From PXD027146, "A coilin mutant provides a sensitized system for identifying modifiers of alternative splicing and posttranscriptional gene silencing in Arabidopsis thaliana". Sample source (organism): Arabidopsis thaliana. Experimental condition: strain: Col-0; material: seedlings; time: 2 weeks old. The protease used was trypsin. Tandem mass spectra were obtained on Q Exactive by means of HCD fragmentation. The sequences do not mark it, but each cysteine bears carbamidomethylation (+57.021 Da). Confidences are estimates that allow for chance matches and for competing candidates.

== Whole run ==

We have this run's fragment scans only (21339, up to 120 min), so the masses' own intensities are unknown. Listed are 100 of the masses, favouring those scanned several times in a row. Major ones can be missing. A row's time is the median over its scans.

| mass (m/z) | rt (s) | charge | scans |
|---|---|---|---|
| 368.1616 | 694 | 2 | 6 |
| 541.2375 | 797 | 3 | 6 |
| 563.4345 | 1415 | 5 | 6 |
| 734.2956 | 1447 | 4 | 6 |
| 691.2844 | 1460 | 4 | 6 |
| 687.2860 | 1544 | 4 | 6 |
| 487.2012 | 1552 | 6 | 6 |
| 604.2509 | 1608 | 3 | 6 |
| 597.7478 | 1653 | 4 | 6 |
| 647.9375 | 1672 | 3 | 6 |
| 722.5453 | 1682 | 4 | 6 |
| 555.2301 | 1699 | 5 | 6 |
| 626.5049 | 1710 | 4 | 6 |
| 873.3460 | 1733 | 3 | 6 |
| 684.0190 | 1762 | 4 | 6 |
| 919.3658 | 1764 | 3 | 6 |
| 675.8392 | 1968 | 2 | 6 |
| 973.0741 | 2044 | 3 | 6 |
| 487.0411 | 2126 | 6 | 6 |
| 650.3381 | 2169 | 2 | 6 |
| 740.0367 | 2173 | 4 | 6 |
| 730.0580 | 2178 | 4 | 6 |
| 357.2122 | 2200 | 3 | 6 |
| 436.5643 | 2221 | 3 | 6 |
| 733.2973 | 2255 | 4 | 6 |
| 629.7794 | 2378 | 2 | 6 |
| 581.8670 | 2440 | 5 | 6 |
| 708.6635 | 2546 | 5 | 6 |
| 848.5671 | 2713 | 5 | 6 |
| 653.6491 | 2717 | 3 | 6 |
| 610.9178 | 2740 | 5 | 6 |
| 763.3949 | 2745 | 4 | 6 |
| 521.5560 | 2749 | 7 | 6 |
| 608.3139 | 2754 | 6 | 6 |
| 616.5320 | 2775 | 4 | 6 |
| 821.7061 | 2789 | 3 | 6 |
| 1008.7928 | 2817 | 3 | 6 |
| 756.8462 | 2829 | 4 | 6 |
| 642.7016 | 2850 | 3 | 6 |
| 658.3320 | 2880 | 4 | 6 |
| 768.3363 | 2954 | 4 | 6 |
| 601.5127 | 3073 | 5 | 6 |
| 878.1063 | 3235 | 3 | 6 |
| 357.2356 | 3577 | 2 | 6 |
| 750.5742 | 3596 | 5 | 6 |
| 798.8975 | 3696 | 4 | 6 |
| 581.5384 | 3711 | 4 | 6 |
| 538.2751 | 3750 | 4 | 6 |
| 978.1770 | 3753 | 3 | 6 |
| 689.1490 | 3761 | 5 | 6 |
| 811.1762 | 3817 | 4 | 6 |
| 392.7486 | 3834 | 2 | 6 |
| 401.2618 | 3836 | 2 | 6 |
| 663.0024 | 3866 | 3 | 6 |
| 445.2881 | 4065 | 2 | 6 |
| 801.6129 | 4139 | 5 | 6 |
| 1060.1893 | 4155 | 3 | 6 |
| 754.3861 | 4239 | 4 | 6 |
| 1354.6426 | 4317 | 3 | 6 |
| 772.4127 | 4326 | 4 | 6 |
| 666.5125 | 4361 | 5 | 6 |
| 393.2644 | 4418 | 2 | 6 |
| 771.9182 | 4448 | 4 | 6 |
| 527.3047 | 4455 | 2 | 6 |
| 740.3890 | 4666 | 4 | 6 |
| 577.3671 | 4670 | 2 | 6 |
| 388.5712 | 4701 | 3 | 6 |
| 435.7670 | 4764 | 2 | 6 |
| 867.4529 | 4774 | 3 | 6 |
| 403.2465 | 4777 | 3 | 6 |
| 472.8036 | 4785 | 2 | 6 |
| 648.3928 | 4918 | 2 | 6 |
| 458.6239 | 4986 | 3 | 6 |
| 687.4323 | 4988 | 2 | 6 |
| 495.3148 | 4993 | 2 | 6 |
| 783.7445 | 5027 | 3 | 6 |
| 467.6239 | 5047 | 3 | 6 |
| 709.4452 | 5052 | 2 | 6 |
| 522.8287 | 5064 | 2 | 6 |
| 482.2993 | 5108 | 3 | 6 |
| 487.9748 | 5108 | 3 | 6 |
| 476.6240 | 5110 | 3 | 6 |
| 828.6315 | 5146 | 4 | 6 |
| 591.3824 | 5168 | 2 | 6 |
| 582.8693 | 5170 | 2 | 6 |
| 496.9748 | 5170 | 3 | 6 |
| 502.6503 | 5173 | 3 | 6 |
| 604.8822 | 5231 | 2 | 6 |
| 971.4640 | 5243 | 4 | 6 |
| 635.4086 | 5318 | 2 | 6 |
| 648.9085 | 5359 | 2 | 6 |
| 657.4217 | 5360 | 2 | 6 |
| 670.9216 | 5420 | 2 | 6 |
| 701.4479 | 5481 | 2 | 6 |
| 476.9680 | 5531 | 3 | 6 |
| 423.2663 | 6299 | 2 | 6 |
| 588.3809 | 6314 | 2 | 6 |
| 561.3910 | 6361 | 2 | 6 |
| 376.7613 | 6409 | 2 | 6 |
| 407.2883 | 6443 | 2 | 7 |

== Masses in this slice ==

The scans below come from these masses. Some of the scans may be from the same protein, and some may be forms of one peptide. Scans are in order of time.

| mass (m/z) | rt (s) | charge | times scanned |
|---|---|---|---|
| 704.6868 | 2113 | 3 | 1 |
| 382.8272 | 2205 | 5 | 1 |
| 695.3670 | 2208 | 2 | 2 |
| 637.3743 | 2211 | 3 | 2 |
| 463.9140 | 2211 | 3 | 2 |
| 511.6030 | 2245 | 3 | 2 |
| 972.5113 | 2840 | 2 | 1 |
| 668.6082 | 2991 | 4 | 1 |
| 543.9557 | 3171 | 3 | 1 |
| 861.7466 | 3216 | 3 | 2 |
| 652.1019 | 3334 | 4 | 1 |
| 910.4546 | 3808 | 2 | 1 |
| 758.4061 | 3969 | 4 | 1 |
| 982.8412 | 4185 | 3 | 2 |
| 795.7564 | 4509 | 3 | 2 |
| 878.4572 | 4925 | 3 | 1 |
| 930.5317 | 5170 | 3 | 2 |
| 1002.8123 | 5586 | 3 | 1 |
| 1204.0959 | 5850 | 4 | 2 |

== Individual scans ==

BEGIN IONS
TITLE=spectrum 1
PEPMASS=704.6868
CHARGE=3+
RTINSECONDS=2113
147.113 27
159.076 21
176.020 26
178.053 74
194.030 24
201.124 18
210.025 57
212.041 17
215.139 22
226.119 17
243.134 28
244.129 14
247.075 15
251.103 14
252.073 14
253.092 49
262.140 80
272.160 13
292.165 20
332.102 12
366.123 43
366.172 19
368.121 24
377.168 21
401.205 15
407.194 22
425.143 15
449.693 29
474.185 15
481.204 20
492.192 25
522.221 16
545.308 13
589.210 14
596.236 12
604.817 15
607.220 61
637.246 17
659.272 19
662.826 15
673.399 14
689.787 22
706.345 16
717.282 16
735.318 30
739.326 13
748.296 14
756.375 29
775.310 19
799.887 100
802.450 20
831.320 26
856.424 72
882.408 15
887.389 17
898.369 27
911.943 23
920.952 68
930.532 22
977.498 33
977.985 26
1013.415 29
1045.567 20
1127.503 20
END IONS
Assignment: SAIELSTSDYDKEKLQER 99%
Source protein: Chaperonin CPN60, mitochondrial (CPN60, P29197)
Peak labels: 799.887 [y13++]; 856.424 [y14++]; 920.952 [y15++]; 977.498 [y16++]; 756.375 [y12++]; 911.943 [y15-H2O++]; 930.532 [y7]; 407.194 [internal YDK]; 159.076 [b2]; 1045.567 [y8]; 802.450 [y6]; 522.221 [internal DYDK]; 401.205 [b4]; 604.817 [y9++]; 673.399 [y5]; 545.308 [y4]; 272.160 [b3]

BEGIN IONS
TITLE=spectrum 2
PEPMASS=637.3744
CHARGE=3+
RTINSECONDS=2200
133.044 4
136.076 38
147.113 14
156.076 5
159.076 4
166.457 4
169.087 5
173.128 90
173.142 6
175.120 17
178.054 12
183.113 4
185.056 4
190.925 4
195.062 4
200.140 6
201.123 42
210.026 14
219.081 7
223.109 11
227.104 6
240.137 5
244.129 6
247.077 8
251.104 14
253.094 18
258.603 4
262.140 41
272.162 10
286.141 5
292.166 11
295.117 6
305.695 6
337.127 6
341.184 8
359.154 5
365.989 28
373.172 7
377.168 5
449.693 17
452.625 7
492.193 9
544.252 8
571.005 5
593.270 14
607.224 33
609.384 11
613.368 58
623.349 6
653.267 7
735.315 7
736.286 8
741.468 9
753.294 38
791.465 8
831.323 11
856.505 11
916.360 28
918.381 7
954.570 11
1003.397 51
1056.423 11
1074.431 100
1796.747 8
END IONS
Assignment: AKESAKDIINVKPLIDR 90%
Source protein: Oxygen-evolving enhancer protein 3-1, chloroplastic (PSBQ1, Q9XFT3)
Peak labels: 613.368 [y5]; 175.120 [y1]; 954.570 [y8]; 741.468 [y6]; 791.465 [y14++]; 200.140 [b2]; 244.129 [b5++]; 183.113 [b2-NH3]

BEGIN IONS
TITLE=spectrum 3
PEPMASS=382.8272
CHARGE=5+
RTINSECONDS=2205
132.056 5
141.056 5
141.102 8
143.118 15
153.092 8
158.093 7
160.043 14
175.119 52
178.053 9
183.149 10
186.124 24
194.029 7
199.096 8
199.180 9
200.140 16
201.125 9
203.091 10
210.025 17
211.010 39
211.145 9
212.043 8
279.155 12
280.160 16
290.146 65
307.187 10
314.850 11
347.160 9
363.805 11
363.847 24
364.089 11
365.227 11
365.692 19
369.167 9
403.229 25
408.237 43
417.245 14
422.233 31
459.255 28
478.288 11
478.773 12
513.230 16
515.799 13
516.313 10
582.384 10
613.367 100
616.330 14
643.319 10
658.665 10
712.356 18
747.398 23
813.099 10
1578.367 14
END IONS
Same neutral mass as scan 2, at another charge and at about the same time. The peaks in common include scan 2's b2, y1 and y5.
Assignment: AKESAKDIINVKPLIDR 99%
Source protein: Oxygen-evolving enhancer protein 3-1, chloroplastic (PSBQ1, Q9XFT3)
Peak labels: 613.367 [y5]; 290.146 [y2]; 175.119 [y1]; 422.233 [b8++]; 403.229 [y3]; 365.692 [b7++]; 712.356 [b7-H2O]; 200.140 [b2]; 478.773 [b9++]; 307.187 [y5++]; 183.149 [internal PL-CO]; 516.313 [y4]; 211.145 [internal PL]; 158.093 [y1-NH3]

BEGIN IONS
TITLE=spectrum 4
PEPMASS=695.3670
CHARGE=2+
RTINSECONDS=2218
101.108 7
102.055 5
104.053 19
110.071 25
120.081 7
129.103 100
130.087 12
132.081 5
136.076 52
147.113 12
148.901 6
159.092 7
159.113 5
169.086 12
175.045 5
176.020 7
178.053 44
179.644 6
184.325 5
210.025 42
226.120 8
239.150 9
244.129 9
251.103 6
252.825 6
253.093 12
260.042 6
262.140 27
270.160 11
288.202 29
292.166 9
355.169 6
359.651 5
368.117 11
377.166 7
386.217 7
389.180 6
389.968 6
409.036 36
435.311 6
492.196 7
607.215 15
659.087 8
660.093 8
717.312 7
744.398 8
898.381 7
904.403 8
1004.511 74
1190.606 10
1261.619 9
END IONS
Assignment: KAWPYVQNDLR 99%
Source protein: Oxygen-evolving enhancer protein 3-1, chloroplastic (PSBQ1, Q9XFT3) (or a close relative)
Peak labels: 1004.511 [y8]; 136.076 [immonium Y]; 288.202 [y2]; 1261.619 [y10]; 744.398 [y6]; 159.092 [immonium W]; 101.108 [a1]; 386.217 [b3]

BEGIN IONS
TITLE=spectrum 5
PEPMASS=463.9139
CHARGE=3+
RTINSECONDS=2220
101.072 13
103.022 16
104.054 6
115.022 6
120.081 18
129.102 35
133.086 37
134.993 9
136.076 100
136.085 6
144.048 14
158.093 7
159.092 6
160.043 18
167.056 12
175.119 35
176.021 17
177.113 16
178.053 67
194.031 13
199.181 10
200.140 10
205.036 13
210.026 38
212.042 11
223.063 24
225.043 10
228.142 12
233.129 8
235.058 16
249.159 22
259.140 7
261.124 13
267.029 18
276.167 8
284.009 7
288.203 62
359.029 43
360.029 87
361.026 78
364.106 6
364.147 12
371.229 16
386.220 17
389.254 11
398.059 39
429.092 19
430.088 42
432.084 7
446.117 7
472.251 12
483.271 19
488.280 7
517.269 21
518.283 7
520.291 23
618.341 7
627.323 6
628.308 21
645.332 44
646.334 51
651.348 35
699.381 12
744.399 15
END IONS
The same neutral mass as scan 4, at another charge and at about the same time. Shared peaks include that scan's b3, y2 and y6.
Assignment: KAWPYVQNDLR 99%
Source protein: Oxygen-evolving enhancer protein 3-1, chloroplastic (PSBQ1, Q9XFT3) (or a close relative)
Peak labels: 136.076 [immonium Y]; 288.203 [y2]; 646.334 [b5]; 645.332 [y5]; 175.119 [y1]; 628.308 [y5-NH3]; 517.269 [y4]; 483.271 [b4]; 386.220 [b3]; 744.399 [y6]; 101.072 [immonium Q]; 200.140 [b2]; 618.341 [a5]; 259.140 [y4++]; 158.093 [y1-NH3]; 627.323 [y5-H2O]; 159.092 [immonium W]

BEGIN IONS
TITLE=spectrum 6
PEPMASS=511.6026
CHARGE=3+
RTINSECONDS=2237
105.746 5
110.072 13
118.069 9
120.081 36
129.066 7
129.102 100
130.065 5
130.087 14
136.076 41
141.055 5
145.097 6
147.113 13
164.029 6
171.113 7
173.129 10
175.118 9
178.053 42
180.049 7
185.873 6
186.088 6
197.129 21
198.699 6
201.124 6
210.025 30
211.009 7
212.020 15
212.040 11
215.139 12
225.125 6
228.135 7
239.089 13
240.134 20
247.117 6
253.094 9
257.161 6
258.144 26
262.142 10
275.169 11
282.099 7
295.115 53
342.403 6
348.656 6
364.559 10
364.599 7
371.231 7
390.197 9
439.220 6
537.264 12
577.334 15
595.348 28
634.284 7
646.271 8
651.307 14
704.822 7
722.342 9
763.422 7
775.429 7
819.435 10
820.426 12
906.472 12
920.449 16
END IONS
Assignment: ELEKLPTANFDQK 99%
Source protein: Chaperonin CPN60, mitochondrial (CPN60, P29197)
Peak labels: 129.102 [y1-H2O]; 120.081 [immonium F]; 595.348 [b5-H2O]; 258.144 [y2-NH3]; 920.449 [y8]; 651.307 [y5]; 130.087 [y1-NH3]; 147.113 [y1]; 537.264 [y4]; 215.139 [a2]; 275.169 [y2]; 390.197 [y3]; 722.342 [y6]; 371.231 [internal LEK]; 634.284 [y5-NH3]; 257.161 [y2-H2O]; 225.125 [b2-H2O]

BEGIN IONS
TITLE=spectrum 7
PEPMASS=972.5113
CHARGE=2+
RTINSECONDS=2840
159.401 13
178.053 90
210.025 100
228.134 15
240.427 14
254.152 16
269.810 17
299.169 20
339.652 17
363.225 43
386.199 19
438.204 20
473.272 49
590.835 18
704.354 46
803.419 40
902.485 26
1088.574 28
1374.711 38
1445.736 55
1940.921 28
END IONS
Assignment: VQASIAANTWVVSGSPQTK 99%
Source protein: Basic transcription factor 3 (BTF3, Q9SMW7)
Peak labels: 1445.736 [y14]; 473.272 [y4]; 704.354 [y7]; 803.419 [y8]; 1374.711 [y13]; 1088.574 [y10]; 902.485 [y9]; 299.169 [b3]; 386.199 [b4]; 228.134 [b2]

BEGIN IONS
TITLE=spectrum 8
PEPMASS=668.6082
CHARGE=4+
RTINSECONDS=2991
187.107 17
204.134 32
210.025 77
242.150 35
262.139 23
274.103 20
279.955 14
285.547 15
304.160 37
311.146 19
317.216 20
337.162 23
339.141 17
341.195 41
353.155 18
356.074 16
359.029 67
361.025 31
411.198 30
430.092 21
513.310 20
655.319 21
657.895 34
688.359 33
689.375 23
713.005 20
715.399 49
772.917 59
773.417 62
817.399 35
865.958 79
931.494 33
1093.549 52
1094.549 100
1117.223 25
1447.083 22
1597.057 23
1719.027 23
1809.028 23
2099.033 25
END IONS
Assignment: TGDEKPITVSVDDGIRPTTTLASLGK 90%
Source protein: 3-ketoacyl-CoA thiolase 2, peroxisomal (PED1, Q56WD9)
Peak labels: 865.958 [y17++]; 773.417 [y15++ M+1]; 772.917 [y15++]; 715.399 [y14++]; 657.895 [y13++]; 204.134 [y2]; 317.216 [y3]; 274.103 [b3]; 187.107 [y2-NH3]

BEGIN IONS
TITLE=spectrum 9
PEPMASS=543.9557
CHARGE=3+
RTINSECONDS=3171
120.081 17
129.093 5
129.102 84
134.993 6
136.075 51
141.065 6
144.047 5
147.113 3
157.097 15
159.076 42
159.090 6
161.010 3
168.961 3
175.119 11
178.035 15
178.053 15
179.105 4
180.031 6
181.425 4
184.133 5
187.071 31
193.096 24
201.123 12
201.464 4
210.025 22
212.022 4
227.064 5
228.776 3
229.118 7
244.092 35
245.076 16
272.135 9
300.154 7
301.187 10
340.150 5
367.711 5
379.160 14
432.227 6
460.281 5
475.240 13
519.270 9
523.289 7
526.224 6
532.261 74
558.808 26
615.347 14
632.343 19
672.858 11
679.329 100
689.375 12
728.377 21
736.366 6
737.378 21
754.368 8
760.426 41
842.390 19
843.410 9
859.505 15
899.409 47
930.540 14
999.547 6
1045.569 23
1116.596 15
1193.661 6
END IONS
Assignment: GVEDLADAVKVTMGPK 99%
Source protein: Chaperonin CPN60, mitochondrial (CPN60, P29197) (or a close relative)
Peak labels: 129.102 [a2]; 558.808 [y11++]; 1045.569 [y10]; 728.377 [y14-H2O++]; 737.378 [y14++]; 632.343 [y6]; 157.097 [b2]; 1116.596 [y11]; 859.505 [y8]; 615.347 [y12++]; 930.540 [y9]; 672.858 [y13++]; 301.187 [y3]; 300.154 [internal DLA]; 523.289 [y10++]; 432.227 [y4]; 147.113 [y1]
Likely interfering peptide: DAGYFGWNR (2+), giving 175.119 [y1]; 187.071 [b2]; 244.092 [b3]; 475.240 [y3]; 532.261 [y4]; 679.329 [y5]; 842.390 [y6]; 899.409 [y7]

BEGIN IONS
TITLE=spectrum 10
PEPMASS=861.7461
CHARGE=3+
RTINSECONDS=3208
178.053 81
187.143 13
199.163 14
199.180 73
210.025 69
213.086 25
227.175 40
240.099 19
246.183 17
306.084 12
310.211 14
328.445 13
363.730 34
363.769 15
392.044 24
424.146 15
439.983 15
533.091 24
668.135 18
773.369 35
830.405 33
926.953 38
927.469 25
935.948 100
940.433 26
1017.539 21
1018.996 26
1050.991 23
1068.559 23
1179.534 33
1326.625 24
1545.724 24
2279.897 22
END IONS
Assignment: LLEQDNPDLGYDAAKGEYVDMVK 90%
Source protein: Chaperonin CPN60, mitochondrial (CPN60, P29197)
Peak labels: 935.948 [y17++]; 199.180 [a2]; 227.175 [b2]; 926.953 [y17-H2O++]; 773.369 [y14++]; 940.433 [y8]; 1545.724 [y14]; 246.183 [y2]

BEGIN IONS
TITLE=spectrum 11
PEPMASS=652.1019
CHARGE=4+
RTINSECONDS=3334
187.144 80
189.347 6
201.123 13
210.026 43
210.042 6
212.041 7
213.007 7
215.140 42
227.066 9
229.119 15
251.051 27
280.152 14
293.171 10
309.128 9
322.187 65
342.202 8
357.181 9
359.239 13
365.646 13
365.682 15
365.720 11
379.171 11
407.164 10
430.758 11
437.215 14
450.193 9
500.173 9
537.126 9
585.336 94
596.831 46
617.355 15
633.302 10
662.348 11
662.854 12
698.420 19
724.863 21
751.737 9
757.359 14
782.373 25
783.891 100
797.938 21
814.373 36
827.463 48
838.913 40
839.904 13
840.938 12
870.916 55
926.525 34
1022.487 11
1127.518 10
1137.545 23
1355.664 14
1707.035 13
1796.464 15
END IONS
Assignment: GIMKPRPVSPEMQDIVELPEIAR 90%
Source protein: DM2 domain-containing protein (At2g14880, A0A5S9WY68)
Peak labels: 783.891 [b14++]; 585.336 [y5]; 827.463 [y7]; 596.831 [b11++]; 926.525 [y8]; 698.420 [y6]; 359.239 [y3]; 662.854 [b12++ M+1]; 662.348 [b12++]; 293.171 [y5++]; 342.202 [b6++]

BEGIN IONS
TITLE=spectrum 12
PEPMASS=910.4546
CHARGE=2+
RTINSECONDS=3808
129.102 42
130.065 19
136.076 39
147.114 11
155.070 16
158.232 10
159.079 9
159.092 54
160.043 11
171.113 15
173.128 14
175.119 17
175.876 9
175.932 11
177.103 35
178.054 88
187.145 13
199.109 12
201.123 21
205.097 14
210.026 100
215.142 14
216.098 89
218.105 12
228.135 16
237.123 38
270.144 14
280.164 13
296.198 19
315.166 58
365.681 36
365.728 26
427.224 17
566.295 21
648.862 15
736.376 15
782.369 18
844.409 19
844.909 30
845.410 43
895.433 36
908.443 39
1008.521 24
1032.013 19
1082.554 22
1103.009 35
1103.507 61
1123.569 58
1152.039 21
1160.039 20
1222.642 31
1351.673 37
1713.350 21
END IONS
Assignment: GNPTVEVDLITDDLYR 90%
Source protein: Enolase 1, chloroplastic (ENO1, Q9C9C4)
Peak labels: 1123.569 [y9]; 136.076 [immonium Y]; 908.443 [b9-NH3]; 1351.673 [y11]; 1222.642 [y10]; 566.295 [y4]; 782.369 [y6]; 175.119 [y1]

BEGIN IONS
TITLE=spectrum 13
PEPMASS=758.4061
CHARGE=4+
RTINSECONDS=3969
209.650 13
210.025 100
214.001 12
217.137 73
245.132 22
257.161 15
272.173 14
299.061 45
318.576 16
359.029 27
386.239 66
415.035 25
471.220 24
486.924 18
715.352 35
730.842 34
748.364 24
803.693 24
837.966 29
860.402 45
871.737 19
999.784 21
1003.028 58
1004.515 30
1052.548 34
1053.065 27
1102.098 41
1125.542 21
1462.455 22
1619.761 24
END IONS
Assignment: MLLDAGGGIVVTNDGNAILRELDVAHPAAK 60%; alternatively something unlisted 40%
Source protein: T-complex protein 1 subunit gamma (CCT3, Q84WV1), if the peptide is right
Peak labels: 217.137 [a2]; 386.239 [y4]; 1003.028 [y19++]; 1102.098 [y21++]; 715.352 [b8]; 1052.548 [y20++]; 837.966 [y16++]; 245.132 [b2]

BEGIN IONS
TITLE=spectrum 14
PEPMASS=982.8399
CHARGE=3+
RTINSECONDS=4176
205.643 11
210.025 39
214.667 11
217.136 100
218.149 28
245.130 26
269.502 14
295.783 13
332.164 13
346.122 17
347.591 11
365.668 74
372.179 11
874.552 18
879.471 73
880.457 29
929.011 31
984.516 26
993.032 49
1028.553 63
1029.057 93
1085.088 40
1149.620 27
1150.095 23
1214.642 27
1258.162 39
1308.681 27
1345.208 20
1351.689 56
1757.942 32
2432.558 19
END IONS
Assignment: MISTSEEIAQVGTISANGEREIGELIAK 90%
Source protein: Chaperonin CPN60, mitochondrial (CPN60, P29197)
Peak labels: 217.136 [a2]; 1029.057 [y20++ M+1]; 879.471 [y17++]; 1028.553 [y20++]; 1351.689 [y26++]; 993.032 [y19++]; 1085.088 [y21++]; 1757.942 [y17]; 929.011 [y18++]; 218.149 [y2]; 1149.620 [y22++]; 984.516 [y19-NH3++]; 245.130 [b2]; 346.122 [internal SEE]; 332.164 [b3]

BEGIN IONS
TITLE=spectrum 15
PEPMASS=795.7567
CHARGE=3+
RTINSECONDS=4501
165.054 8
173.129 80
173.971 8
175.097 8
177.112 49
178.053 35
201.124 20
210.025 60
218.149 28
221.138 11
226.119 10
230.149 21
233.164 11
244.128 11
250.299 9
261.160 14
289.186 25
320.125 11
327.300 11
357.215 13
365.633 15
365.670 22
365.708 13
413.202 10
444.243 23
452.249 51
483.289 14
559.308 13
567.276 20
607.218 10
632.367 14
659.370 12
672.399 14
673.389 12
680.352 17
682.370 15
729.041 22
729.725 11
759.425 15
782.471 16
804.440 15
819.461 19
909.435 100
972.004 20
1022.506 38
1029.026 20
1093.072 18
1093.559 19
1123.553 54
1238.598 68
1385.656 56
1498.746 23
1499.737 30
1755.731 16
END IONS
Assignment: SLKDLTTKLFDTIDNLDYAAK 99%
Source protein: Oxygen-evolving enhancer protein 3-1, chloroplastic (PSBQ1, Q9XFT3)
Peak labels: 909.435 [y8]; 173.129 [a2]; 1238.598 [y11]; 1385.656 [y12]; 1123.553 [y10]; 452.249 [y4]; 1022.506 [y9]; 1499.737 [y13 M+1]; 218.149 [y2]; 289.186 [y3]; 1498.746 [y13]; 444.243 [b4]; 230.149 [internal TK]; 1029.026 [y18++]; 567.276 [y5]; 201.124 [b2]; 1093.072 [y19++]; 680.352 [y6]; 759.425 [b7]; 682.370 [b12++]; 261.160 [internal LF]; 357.215 [internal LKD]; 233.164 [internal LF-CO]; 244.128 [internal KD]

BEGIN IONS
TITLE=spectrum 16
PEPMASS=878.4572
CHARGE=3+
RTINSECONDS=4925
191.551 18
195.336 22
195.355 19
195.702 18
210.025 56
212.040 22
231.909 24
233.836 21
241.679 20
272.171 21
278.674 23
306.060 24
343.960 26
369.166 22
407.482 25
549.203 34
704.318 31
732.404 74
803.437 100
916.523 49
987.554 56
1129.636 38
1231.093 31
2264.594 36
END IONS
Assignment: SATIEGIEKWPYEAAAIAFEAIPR 90%
Source protein: T-complex protein 1 subunit gamma (CCT3, Q84WV1)
Peak labels: 803.437 [y7]; 732.404 [y6]; 987.554 [y9]; 916.523 [y8]; 1129.636 [y11]; 272.171 [y2]

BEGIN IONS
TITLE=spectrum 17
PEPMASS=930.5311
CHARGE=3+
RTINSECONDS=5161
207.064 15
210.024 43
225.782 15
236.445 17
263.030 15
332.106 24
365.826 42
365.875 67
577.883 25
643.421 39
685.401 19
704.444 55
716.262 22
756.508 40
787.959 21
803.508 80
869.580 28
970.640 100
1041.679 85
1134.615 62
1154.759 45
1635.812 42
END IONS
Assignment: (pyro)-QRPLLIVSEDVESDALATLILNKLR 90%
Source protein: Chaperonin CPN60, mitochondrial (CPN60, P29197)
Peak labels: 970.640 [y8]; 1041.679 [y9]; 803.508 [b7]; 1134.615 [b10]; 704.444 [b6]; 1154.759 [y10]; 1635.812 [b15]; 756.508 [y6]; 643.421 [y5]; 869.580 [y7]; 577.883 [y10++]; 332.106 [internal SED]

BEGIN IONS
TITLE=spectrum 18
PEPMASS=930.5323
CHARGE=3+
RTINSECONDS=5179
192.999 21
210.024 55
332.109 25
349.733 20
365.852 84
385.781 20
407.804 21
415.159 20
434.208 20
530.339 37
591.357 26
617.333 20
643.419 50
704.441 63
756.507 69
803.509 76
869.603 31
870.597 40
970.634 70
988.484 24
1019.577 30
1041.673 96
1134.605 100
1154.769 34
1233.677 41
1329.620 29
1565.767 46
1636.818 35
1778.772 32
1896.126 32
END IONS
Same precursor as scan 17 and at about the same time. Recurring here: that scan's b6, b7, b10, y5, y6, y8, y9 and y10.
Assignment: (pyro)-QRPLLIVSEDVESDALATLILNKLR 99%
Source protein: Chaperonin CPN60, mitochondrial (CPN60, P29197)
Peak labels: 1134.605 [b10]; 1041.673 [y9]; 803.509 [b7]; 970.634 [y8]; 756.507 [y6]; 704.441 [b6]; 643.419 [y5]; 1233.677 [b11]; 530.339 [y4]; 1154.769 [y10]; 1019.577 [b9]; 591.357 [b5]; 332.109 [internal SED]; 617.333 [b11++]

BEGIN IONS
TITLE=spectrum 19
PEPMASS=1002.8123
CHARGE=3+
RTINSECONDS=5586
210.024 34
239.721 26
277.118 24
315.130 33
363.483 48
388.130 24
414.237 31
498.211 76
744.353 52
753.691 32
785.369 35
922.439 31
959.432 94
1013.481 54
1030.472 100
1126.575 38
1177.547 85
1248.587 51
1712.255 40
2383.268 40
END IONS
Assignment: AAGLELDDIDLFEINEAFASQFVYCR 90%
Source protein: 3-ketoacyl-CoA thiolase 2, peroxisomal (PED1, Q56WD9)
Peak labels: 1030.472 [y8]; 959.432 [y7]; 1177.547 [y9]; 498.211 [y3]; 1013.481 [b10]; 744.353 [y5]; 1248.587 [y10]; 1126.575 [b11]; 785.369 [b8]; 315.130 [internal NEA]; 277.118 [internal FE]

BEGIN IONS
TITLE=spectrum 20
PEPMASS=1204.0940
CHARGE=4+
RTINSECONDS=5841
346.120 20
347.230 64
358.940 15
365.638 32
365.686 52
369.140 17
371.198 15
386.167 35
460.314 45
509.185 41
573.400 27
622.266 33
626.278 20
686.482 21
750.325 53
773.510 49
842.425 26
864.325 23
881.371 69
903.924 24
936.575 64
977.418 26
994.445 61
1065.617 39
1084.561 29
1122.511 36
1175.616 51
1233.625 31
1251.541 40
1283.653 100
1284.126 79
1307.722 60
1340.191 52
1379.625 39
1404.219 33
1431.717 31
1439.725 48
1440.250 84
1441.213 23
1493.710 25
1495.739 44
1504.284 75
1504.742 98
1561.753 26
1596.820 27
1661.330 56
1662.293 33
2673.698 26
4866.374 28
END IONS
Assignment: YCGQLQMIQEQISNLEAQITDVRQEIECQNQEYSLLLSIK 99%
Source protein: Keratin, type I cytoskeletal 9 (KRT9, P35527, Homo sapiens) (or a close relative), a common contaminant
Peak labels: 1283.653 [y21++]; 1504.284 [y25++]; 881.371 [b7]; 347.230 [y3]; 936.575 [y8]; 994.445 [b8]; 1307.722 [y11]; 1661.330 [y28++]; 750.325 [b6]; 1340.191 [y22++]; 1175.616 [y19++]; 773.510 [y7]; 1439.725 [y24++]; 460.314 [y4]; 1495.739 [y25-NH3++]; 509.185 [b4]; 1251.541 [b10]; 1379.625 [b11]; 1065.617 [y9]; 1122.511 [b9]; 386.167 [internal QEQ]; 1404.219 [y23++]; 622.266 [b5]; 573.400 [y5]; 977.418 [b8-NH3]; 864.325 [b7-NH3]; 686.482 [y6]; 346.120 [internal CGQ]

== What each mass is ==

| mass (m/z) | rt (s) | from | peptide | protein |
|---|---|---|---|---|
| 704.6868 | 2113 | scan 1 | SAIELSTSDYDKEKLQER | CPN60 |
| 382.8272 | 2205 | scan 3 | AKESAKDIINVKPLIDR | PSBQ1 |
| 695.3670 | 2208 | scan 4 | KAWPYVQNDLR | PSBQ1 (or a close relative) |
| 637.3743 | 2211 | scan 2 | AKESAKDIINVKPLIDR | PSBQ1 |
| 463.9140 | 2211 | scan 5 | KAWPYVQNDLR | PSBQ1 (or a close relative) |
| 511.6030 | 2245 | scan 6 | ELEKLPTANFDQK | CPN60 |
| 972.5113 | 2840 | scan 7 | VQASIAANTWVVSGSPQTK | BTF3 |
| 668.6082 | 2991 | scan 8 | TGDEKPITVSVDDGIRPTTTLASLGK | PED1 |
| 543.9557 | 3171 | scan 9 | GVEDLADAVKVTMGPK | CPN60 (or a close relative) |
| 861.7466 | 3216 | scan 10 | LLEQDNPDLGYDAAKGEYVDMVK | CPN60 |
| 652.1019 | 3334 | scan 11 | GIMKPRPVSPEMQDIVELPEIAR | DM2 domain-containing protein (A0A5S9WY68) |
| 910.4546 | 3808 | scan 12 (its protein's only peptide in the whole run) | GNPTVEVDLITDDLYR | ENO1 (rests on one peptide) |
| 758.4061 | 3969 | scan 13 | MLLDAGGGIVVTNDGNAILRELDVAHPAAK (uncertain) | CCT3, if the peptide is right |
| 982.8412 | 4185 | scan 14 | MISTSEEIAQVGTISANGEREIGELIAK | CPN60 |
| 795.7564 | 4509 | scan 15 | SLKDLTTKLFDTIDNLDYAAK | PSBQ1 |
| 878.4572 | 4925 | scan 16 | SATIEGIEKWPYEAAAIAFEAIPR | CCT3 |
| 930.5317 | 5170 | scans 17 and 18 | (pyro)-QRPLLIVSEDVESDALATLILNKLR | CPN60 |
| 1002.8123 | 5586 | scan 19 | AAGLELDDIDLFEINEAFASQFVYCR | PED1 |
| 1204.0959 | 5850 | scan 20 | YCGQLQMIQEQISNLEAQITDVRQEIECQNQEYSLLLSIK | KRT9 of Homo sapiens (or a close relative), a contaminant |

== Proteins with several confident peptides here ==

- Scans 1, 6, 9, 10, 14, 17 and 18: 6 peptides of Chaperonin CPN60, mitochondrial (CPN60, P29197). These scans cover residues 49-64, 167-194, 274-298, 381-398, 455-467 and 499-521 of its 577 residues. 1 of the peptides could also come from a close relative.
- Scans 2, 3, 4, 5 and 15: 3 peptides of Oxygen-evolving enhancer protein 3-1, chloroplastic (PSBQ1, Q9XFT3). These scans cover residues 127-154 and 178-198 of its 224 residues. 1 of the peptides could also come from a close relative.
- Scans 8 and 19: 2 peptides of 3-ketoacyl-CoA thiolase 2, peroxisomal (PED1, Q56WD9). These scans cover residues 250-275 and 347-372 of its 462 residues.